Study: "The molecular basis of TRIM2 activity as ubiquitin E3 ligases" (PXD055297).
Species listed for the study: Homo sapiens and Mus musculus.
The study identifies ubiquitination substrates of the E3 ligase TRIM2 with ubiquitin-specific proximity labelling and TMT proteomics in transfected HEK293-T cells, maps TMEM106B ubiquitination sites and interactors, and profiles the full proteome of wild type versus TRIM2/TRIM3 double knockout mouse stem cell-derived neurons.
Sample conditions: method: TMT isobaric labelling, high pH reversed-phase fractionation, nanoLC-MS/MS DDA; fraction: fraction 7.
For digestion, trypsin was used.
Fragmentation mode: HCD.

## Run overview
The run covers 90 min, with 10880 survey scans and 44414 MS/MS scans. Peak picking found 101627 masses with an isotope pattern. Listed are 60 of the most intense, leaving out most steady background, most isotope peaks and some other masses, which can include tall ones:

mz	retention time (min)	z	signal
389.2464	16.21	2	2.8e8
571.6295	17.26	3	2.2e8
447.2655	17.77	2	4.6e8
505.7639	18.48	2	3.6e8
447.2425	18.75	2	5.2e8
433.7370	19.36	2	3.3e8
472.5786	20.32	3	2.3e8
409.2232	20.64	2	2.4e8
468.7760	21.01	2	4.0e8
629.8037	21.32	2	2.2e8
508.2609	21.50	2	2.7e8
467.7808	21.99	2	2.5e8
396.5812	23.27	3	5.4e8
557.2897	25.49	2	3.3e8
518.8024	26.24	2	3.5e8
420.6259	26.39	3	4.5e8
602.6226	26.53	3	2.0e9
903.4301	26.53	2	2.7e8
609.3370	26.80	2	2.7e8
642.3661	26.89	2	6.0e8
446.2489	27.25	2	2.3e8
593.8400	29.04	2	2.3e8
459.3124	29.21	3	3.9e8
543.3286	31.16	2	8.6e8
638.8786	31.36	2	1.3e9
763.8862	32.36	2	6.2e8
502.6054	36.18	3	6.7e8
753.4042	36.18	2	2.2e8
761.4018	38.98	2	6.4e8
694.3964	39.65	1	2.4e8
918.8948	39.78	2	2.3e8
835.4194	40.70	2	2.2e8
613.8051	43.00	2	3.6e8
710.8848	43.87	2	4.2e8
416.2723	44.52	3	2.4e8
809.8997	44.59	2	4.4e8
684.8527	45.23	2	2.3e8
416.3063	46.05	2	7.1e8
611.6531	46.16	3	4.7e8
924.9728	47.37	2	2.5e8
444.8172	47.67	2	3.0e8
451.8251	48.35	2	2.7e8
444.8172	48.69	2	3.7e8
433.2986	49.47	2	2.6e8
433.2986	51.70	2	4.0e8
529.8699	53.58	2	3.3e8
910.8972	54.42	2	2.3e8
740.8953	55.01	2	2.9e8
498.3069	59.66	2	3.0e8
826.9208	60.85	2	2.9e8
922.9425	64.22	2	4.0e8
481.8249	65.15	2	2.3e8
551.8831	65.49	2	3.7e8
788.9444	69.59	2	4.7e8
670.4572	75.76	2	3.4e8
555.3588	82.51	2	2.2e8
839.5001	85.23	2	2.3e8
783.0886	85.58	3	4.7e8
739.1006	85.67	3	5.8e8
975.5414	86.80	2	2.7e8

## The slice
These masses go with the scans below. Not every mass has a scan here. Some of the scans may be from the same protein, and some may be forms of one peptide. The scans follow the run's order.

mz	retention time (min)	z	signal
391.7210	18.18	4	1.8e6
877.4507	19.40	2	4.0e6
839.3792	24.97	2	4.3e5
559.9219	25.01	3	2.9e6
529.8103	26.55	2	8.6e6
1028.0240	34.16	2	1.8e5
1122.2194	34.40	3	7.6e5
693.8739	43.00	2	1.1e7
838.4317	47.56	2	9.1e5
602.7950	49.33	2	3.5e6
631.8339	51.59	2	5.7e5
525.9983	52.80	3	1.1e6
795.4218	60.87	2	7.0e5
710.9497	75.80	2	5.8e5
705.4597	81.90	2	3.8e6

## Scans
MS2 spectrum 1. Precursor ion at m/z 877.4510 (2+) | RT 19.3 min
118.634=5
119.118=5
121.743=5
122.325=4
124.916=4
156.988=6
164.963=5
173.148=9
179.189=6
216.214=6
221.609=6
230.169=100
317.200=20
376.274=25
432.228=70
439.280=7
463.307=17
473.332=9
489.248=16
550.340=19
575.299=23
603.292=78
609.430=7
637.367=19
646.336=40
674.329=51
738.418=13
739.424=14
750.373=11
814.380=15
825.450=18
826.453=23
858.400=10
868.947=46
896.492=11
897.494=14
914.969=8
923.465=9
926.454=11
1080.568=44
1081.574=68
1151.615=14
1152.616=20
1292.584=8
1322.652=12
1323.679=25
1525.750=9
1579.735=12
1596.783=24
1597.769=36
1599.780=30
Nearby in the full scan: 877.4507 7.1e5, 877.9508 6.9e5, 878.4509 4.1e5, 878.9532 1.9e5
Fragment annotation:
y1 +K[+229.1629]: 376.274
y2 +S: 463.307
y3 +S: 550.340
y4 +S: 637.367
y5 +T: 738.418
y6 +S: 825.450
y7 +A: 896.492
y9 +PS: 1080.568
y10 +A: 1151.615
y12 +GN: 1322.652
b1 +[+229.1629]-S: 317.200
b2 +D: 432.228
b3 +G: 489.248
b4 +N: 603.292
b5 +A: 674.329
b7 +PS: 858.400
a4: 575.299
a5: 646.336
p-17^2: 868.947
tag ion: 230.169
Proposed sequence: [+229.1629]-SDGNAPSASTSSSK[+229.1629]
Confidence: confident, 99%
Could also be: none
Source protein: RNA-binding protein 15 (Rbm15, Q0VBL3)

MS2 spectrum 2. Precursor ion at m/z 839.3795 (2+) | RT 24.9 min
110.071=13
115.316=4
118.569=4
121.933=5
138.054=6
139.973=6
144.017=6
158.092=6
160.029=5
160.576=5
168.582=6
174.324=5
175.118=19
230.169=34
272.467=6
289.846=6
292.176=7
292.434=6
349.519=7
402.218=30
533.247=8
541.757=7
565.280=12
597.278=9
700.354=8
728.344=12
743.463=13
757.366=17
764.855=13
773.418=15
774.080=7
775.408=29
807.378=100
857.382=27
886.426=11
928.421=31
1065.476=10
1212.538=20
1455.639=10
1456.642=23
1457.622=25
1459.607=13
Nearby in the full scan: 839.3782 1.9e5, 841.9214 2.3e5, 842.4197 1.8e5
Fragment annotation:
y1 +R: 175.118
b2 +[+229.1629]-GD: 402.218
b3 +Y: 565.280
b4 +Y: 728.344
b5 +E: 857.382
b6 +A: 928.421
b7 +H: 1065.476
b7^2: 533.247
b8^2 +Q: 597.278
y1-17: 158.092
y6-64: 757.366
y9-64: 1212.538
p-64^2: 807.378
imm(H): 110.071
tag ion: 230.169
Proposed sequence: [+229.1629]-GDYYEAHQM[+15.9949]YR
Confidence: confident, 99%
Could also be: none
Source protein: Golgi to ER traffic protein 4 homolog (Get4, Q9D1H7)

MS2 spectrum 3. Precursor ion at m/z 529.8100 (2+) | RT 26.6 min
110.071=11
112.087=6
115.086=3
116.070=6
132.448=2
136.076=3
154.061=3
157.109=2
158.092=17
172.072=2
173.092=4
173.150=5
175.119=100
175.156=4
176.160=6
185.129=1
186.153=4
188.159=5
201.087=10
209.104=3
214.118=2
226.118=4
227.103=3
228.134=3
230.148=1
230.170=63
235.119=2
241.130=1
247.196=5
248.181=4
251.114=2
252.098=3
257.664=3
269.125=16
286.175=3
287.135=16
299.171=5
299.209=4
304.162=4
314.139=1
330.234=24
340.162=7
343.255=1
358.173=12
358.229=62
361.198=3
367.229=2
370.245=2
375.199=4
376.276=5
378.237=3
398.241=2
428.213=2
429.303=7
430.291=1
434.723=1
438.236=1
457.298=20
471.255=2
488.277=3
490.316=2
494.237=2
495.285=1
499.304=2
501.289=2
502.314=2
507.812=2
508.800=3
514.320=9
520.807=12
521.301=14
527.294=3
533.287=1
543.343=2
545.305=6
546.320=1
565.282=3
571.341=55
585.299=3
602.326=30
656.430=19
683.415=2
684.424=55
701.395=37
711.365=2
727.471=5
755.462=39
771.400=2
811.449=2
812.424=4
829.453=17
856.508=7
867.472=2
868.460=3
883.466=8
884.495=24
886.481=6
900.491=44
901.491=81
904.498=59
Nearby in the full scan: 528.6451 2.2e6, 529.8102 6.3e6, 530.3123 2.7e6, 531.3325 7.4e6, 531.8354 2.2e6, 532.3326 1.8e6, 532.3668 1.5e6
Fragment annotation:
y1 +R: 175.119
y2 +E: 304.162
y3 +A: 375.199
y5 +GL: 545.305
y6 +G: 602.326
y7 +V: 701.395
b1 +[+229.1629]-Q: 358.229
b2 +V: 457.298
b3 +G: 514.320
b4 +G: 571.341
b5 +L: 684.424
b6 +A: 755.462
y1-18: 157.109
y1-17: 158.092
y2-17: 287.135
y3-17: 358.173
y4-17: 471.255
y5-18: 527.294
y6-17: 585.299
b7-17: 867.472
a1: 330.234
a2: 429.303
a4: 543.343
a5: 656.430
a6: 727.471
p-18^2: 520.807
p-17^2: 521.301
internal AE-28: 173.092
internal LA: 185.129
internal AE: 201.087
internal VGG: 214.118
internal GGL: 228.134
internal GGLA: 299.171
imm(R-17): 112.087
tag ion: 230.170
Proposed sequence: [+229.1629]-QVGGLAER
Confidence: confident, 99%
Could also be: none
Source protein: Phospholipid phosphatase-related protein type 3 (Plppr3, Q7TPB0)

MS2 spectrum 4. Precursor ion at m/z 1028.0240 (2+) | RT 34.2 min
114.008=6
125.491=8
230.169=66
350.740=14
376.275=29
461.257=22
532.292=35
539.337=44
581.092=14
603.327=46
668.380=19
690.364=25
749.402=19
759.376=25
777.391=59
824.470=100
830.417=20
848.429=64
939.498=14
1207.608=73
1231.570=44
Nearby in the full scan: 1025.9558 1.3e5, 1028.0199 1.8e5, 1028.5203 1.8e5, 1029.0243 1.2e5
Fragment annotation:
y1 +K[+229.1629]: 376.275
y2 +Y: 539.337
y3 +E: 668.380
y5 +GV: 824.470
y6 +D: 939.498
y10: 1207.608
b3 +[+229.1629]-SSG: 461.257
b4 +A: 532.292
b5 +A: 603.327
b6 +S: 690.364
b7 +S: 777.391
b8 +A: 848.429
b13: 1231.570
b7-18: 759.376
b8-18: 830.417
a7: 749.402
tag ion: 230.169
Proposed sequence: [+229.1629]-SSGAASSAPGGGDGVEYK[+229.1629]
Confidence: confident, 99%
Could also be: none
Source protein: RNA-binding protein 15 (Rbm15, Q0VBL3)

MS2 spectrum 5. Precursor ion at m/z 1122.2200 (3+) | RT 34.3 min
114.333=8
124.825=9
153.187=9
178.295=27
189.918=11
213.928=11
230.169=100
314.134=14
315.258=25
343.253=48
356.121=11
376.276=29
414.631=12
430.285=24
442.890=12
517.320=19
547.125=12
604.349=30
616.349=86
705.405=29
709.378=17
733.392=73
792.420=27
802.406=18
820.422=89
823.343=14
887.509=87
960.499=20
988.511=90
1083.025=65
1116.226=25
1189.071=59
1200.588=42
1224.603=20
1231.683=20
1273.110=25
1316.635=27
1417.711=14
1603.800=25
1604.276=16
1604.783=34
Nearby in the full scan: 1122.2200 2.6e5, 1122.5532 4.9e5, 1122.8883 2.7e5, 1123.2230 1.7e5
Fragment annotation:
y1 +K[+229.1629]: 376.276
y6: 887.509
y9 +TSR: 1231.683
y9^2: 616.349
y11^2 +AD: 709.378
y13 +GE: 1603.800
y13^2: 802.406
y17^2: 960.499
y20^2 +TGS: 1083.025
y22^2 +PD: 1189.071
y23^2 +A: 1224.603
y24^2 +P: 1273.110
b1 +[+229.1629]-L: 343.253
b2 +S: 430.285
b3 +S: 517.320
b4 +S: 604.349
b5 +E: 733.392
b6 +S: 820.422
b8 +PA: 988.511
b10 +PD: 1200.588
a1: 315.258
p-18^3: 1116.226
internal ESP: 314.134
tag ion: 230.169
Proposed sequence: [+229.1629]-LSSSESPAPDTGSSAASGEADTSRPGTQQK[+229.1629]
Confidence: confident, 99%
Could also be: none
Source protein: Kinesin-like protein KIF21A (Kif21a, Q9QXL2)

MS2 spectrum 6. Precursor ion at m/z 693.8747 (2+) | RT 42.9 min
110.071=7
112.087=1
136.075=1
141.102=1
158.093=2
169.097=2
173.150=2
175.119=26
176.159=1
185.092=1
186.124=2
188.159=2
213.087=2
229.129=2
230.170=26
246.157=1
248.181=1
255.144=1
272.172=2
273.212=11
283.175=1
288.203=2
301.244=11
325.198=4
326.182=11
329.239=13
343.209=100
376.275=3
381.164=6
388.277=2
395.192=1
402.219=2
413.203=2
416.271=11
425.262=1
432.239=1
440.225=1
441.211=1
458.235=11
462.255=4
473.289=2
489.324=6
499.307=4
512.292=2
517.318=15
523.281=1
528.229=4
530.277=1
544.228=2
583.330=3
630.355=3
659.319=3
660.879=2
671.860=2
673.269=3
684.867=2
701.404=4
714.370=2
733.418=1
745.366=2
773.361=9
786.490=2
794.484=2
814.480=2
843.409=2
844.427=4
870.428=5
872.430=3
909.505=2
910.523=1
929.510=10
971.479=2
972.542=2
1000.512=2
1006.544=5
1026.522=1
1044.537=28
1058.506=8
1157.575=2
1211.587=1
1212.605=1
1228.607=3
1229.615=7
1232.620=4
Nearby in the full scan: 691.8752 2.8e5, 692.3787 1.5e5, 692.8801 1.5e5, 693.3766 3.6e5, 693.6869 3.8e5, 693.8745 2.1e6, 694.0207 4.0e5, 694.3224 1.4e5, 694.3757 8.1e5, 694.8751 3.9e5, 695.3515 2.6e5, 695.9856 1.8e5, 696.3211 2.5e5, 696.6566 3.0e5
Fragment annotation:
y1 +R: 175.119
y2 +A: 246.157
y3 +P: 343.209
y4 +D: 458.235
y8: 870.428
y9 +T: 971.479
y10 +S: 1058.506
b1 +[+229.1629]-V: 329.239
b2 +S: 416.271
b3 +T: 517.318
b5 +PS: 701.404
b6 +L: 814.480
b7 +D: 929.510
b8 +D: 1044.537
y1-17: 158.093
y2-17: 229.129
y3-18: 325.198
y3-17: 326.182
y4-18: 440.225
y4-17: 441.211
b3-18: 499.307
b8-18: 1026.522
a1: 301.244
a2: 388.277
a3: 489.324
a6: 786.490
p-18^2: 684.867
internal PA-28: 141.102
internal PA: 169.097
internal PS: 185.092
internal DP: 213.087
internal PSLD: 413.203
internal PSLDD: 528.229
imm(R-17): 112.087
tag ion: 230.170
Proposed sequence: [+229.1629]-VSTPSLDDPAR
Confidence: confident, 99%
Could also be: none
Source protein: Phospholipid phosphatase-related protein type 3 (Plppr3, Q7TPB0)

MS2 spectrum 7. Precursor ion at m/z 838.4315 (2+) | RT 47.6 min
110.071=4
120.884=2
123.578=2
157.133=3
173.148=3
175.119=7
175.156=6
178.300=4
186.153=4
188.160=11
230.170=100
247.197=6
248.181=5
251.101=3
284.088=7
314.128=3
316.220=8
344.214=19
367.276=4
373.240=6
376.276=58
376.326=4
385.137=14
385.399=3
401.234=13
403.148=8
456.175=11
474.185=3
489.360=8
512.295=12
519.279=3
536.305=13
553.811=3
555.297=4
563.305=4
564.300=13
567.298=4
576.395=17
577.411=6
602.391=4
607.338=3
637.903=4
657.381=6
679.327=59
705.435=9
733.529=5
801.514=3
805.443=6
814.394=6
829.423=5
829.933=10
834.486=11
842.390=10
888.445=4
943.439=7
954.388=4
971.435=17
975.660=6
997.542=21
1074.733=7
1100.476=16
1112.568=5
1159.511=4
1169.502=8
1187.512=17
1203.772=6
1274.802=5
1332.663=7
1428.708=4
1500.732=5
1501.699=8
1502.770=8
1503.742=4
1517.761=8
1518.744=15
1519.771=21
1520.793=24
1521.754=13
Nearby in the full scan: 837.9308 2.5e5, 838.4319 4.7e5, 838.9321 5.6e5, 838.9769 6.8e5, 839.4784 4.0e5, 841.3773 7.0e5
Fragment annotation:
y1 +K[+229.1629]: 376.276
y2 +I: 489.360
y3 +S: 576.395
y4 +E: 705.435
y5 +E: 834.486
y6 +Y: 997.542
y7 +D: 1112.568
y9 +GY: 1332.663
b1 +[+229.1629]-N: 344.214
b2 +G: 401.234
b3 +Y: 564.300
b4 +D: 679.327
b5 +Y: 842.390
b6 +E: 971.435
b7 +E: 1100.476
b8 +S: 1187.512
b8-18: 1169.502
a1: 316.220
a2: 373.240
a3: 536.305
a5: 814.394
a6: 943.439
a8: 1159.511
p-18^2: 829.423
tag ion: 230.170
Proposed sequence: [+229.1629]-NGYDYEESIK[+229.1629]
Confidence: confident, 99%
Could also be: none
Source protein: WD repeat and HMG-box DNA-binding protein 1 (Wdhd1, P59328)

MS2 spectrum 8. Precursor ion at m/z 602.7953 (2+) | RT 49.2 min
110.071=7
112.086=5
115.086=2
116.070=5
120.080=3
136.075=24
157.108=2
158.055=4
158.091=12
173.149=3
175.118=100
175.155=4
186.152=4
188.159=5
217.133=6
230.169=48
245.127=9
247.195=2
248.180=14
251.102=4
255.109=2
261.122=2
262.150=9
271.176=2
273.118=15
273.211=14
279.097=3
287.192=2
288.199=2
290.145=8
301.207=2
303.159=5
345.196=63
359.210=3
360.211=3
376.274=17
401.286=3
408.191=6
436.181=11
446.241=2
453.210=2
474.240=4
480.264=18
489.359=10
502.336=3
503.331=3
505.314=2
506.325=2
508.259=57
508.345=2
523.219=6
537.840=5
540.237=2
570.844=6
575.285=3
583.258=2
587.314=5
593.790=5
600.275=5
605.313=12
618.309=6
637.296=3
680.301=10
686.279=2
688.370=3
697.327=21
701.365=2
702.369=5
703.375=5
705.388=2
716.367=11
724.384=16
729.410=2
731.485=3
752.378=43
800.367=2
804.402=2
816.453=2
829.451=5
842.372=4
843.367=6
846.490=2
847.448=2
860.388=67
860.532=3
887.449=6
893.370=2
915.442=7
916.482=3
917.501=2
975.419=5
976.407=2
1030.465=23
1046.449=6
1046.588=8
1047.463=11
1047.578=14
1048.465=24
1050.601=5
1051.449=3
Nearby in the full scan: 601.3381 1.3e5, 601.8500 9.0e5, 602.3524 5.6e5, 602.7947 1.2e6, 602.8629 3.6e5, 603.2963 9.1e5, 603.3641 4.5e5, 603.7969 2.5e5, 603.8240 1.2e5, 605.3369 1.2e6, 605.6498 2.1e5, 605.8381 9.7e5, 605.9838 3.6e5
Fragment annotation:
y1 +R: 175.118
y2 +D: 290.145
y3 +Y: 453.210
y4 +F: 600.275
y5 +P: 697.327
y6 +Y: 860.388
b1 +[+229.1629]-D: 345.196
b2 +Y: 508.259
b3 +P: 605.313
b4 +F: 752.378
b5 +Y: 915.442
b6 +D: 1030.465
y1-18: 157.108
y1-17: 158.091
y2-17: 273.118
y3-17: 436.181
y5-17: 680.301
y6-18: 842.372
y6-17: 843.367
a2: 480.264
a4: 724.384
a5: 887.449
p-18^2: 593.790
internal PF-28: 217.133
internal PF: 245.127
internal YD-28: 251.102
internal YP: 261.122
internal YD: 279.097
internal YPF: 408.191
internal PFYD: 523.219
imm(R-17): 112.086
imm(F): 120.080
imm(Y): 136.075
tag ion: 230.169
Proposed sequence: [+229.1629]-DYPFYDR
Confidence: confident, 99%
Could also be: none
Source protein: RNA-binding protein 15 (Rbm15, Q0VBL3)

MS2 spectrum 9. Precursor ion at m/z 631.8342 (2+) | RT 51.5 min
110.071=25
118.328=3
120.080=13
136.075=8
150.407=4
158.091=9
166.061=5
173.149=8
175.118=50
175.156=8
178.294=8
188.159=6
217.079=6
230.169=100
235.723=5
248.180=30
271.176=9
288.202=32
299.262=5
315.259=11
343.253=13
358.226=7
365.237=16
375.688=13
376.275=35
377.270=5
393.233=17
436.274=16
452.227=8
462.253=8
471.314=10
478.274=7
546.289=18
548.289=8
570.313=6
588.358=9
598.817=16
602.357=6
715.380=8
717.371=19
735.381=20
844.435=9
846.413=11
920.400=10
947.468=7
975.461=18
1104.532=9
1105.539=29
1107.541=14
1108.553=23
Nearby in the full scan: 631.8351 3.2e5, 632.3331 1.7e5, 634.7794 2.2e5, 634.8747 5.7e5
Fragment annotation:
y1 +R: 175.118
y2 +L: 288.202
y4 +EE: 546.289
y7 +QMD: 920.400
b1 +[+229.1629]-L: 343.253
b2 +Q: 471.314
b3 +M: 602.357
b4 +D: 717.371
b5 +E: 846.413
b6 +E: 975.461
y1-17: 158.091
y2-17: 271.176
a1: 315.259
a6: 947.468
tag ion: 230.169
Proposed sequence: [+229.1629]-LQMDEELR
Confidence: confident, 99%
Could also be: none
Source protein: Genetic suppressor element 1 (Gse1, Q3U3C9)

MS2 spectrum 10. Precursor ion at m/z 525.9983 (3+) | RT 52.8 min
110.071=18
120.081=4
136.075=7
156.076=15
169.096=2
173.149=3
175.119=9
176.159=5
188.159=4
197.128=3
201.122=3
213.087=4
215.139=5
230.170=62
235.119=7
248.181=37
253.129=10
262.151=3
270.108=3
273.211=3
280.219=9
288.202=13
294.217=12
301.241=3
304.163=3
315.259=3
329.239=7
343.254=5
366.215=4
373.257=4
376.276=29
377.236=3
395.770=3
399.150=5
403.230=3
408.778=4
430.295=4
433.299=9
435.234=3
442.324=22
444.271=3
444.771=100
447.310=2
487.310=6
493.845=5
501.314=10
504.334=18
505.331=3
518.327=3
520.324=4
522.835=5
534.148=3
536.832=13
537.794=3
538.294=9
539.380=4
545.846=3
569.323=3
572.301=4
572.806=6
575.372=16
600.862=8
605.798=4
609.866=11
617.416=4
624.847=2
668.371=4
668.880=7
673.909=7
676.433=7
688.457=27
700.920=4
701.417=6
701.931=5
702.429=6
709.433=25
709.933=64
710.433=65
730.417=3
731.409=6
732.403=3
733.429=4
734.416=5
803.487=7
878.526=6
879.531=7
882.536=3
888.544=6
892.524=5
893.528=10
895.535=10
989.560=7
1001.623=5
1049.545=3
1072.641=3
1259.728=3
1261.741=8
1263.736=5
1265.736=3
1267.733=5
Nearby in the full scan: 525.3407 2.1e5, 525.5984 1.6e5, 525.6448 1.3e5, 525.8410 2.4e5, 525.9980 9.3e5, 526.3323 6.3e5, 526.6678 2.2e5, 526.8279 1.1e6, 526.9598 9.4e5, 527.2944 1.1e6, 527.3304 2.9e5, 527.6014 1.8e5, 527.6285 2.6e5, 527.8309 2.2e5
Fragment annotation:
y1 +K[+229.1629]: 376.276
y2 +Q: 504.334
y3 +A: 575.372
y4 +L: 688.457
y5 +D: 803.487
y6 +W: 989.560
b1^2 +[+229.1629]-K[+229.1629]: 294.217
b3 +WD: 888.544
b3^2: 444.771
b4 +L: 1001.623
b4^2: 501.314
b5^2 +A: 536.832
b6^2 +Q: 600.862
y2-17: 487.310
p-17^3: 520.324
tag ion: 230.170
Proposed sequence: [+229.1629]-K[+229.1629]WDLAQK[+229.1629]
Confidence: confident, 99%
Could also be: none
Source protein: Kinesin-like protein KIF21A (Kif21a, Q9QXL2)

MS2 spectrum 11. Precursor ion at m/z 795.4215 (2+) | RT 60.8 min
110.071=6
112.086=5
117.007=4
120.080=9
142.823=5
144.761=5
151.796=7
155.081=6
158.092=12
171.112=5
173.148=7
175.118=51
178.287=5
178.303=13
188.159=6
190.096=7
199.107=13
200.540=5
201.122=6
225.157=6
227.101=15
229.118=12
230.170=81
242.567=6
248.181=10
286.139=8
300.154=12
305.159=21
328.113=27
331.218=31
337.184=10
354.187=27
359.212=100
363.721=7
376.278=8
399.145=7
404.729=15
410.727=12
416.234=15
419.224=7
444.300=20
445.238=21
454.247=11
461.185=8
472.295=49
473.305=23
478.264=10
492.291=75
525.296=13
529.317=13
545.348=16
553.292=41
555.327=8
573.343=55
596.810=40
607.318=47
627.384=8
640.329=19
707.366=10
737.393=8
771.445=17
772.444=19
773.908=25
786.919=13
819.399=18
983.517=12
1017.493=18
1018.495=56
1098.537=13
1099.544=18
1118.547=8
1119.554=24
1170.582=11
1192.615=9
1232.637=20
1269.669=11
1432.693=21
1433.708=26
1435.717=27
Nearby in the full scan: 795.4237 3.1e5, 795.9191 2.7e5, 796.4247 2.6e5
Fragment annotation:
y1 +R: 175.118
y4 +AVF: 492.291
y5 +D: 607.318
y7 +PD: 819.399
y9 +PT: 1017.493
y10 +T: 1118.547
b1 +[+229.1629]-E: 359.212
b2 +L: 472.295
b3 +T: 573.343
b5 +PT: 771.445
b7 +PD: 983.517
b8 +D: 1098.537
y1-17: 158.092
y2-17: 305.159
b3-18: 555.327
a1: 331.218
a2: 444.300
a3: 545.348
internal AV: 171.112
internal TP: 199.107
internal DAV: 286.139
internal TPT: 300.154
internal PDD: 328.113
imm(R-17): 112.086
imm(F): 120.080
tag ion: 230.170
Proposed sequence: [+229.1629]-ELTPTPDDAVFR
Confidence: confident, 99%
Could also be: none
Source protein: Probable carboxypeptidase X1 (Cpxm1, Q9Z100)

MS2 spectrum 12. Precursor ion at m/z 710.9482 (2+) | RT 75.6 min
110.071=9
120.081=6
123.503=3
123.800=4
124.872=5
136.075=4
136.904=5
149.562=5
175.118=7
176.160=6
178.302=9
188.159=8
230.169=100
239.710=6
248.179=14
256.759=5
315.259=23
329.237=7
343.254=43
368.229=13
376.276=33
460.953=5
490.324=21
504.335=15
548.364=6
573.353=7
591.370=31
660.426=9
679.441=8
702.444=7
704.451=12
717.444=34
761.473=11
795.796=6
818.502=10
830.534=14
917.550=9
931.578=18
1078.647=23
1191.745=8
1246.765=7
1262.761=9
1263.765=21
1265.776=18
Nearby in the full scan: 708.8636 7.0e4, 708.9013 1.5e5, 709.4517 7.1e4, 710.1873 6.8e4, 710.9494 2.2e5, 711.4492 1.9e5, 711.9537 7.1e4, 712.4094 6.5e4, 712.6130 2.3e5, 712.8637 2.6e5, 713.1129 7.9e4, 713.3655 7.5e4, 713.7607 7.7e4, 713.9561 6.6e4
Fragment annotation:
y1 +K[+229.1629]: 376.276
y2 +Q: 504.335
y4 +GV: 660.426
y5 +G: 717.444
y6 +I: 830.534
y7 +T: 931.578
y8 +F: 1078.647
b1 +[+229.1629]-L: 343.254
b2 +F: 490.324
b3 +T: 591.370
b4 +I: 704.451
b5 +G: 761.473
b6 +G: 818.502
b3-18: 573.353
a1: 315.259
p-17^2: 702.444
imm(F): 120.081
tag ion: 230.169
Proposed sequence: [+229.1629]-LFTIGGVQK[+229.1629]
Confidence: confident, 99%
Could also be: none
Source protein: WD repeat and HMG-box DNA-binding protein 1 (Wdhd1, P59328)

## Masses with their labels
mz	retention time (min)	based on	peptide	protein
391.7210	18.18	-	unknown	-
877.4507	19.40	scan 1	[+229.1629]-SDGNAPSASTSSSK[+229.1629]	Rbm15
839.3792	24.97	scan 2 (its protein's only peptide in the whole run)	[+229.1629]-GDYYEAHQM[+15.9949]YR	Get4 (rests on one peptide)
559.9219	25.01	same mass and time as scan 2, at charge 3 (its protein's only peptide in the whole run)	[+229.1629]-GDYYEAHQM[+15.9949]YR	Get4 (rests on one peptide)
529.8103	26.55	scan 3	[+229.1629]-QVGGLAER	Plppr3
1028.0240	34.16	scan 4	[+229.1629]-SSGAASSAPGGGDGVEYK[+229.1629]	Rbm15
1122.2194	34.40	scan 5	[+229.1629]-LSSSESPAPDTGSSAASGEADTSRPGTQQK[+229.1629]	Kif21a
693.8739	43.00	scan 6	[+229.1629]-VSTPSLDDPAR	Plppr3
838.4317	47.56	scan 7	[+229.1629]-NGYDYEESIK[+229.1629]	Wdhd1
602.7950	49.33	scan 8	[+229.1629]-DYPFYDR	Rbm15
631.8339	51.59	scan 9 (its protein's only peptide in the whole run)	[+229.1629]-LQMDEELR	Gse1 (rests on one peptide)
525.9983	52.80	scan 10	[+229.1629]-K[+229.1629]WDLAQK[+229.1629]	Kif21a
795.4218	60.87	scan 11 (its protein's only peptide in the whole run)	[+229.1629]-ELTPTPDDAVFR	Cpxm1 (rests on one peptide)
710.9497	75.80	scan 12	[+229.1629]-LFTIGGVQK[+229.1629]	Wdhd1
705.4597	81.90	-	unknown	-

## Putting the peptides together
- Scans 1, 4 and 8: 3 peptides of RNA-binding protein 15 (Rbm15, Q0VBL3). These scans cover residues 152-169, 331-337 and 750-763 of its 962 residues.
- Scans 3 and 6: 2 peptides of Phospholipid phosphatase-related protein type 3 (Plppr3, Q7TPB0). These scans cover residues 378-388 and 689-696 of its 716 residues.
- Scans 5 and 10: 2 peptides of Kinesin-like protein KIF21A (Kif21a, Q9QXL2). These scans cover residues 854-883 and 1565-1571 of its 1672 residues.
- Scans 7 and 12: 2 peptides of WD repeat and HMG-box DNA-binding protein 1 (Wdhd1, P59328). These scans cover residues 549-557 and 738-747 of its 1117 residues.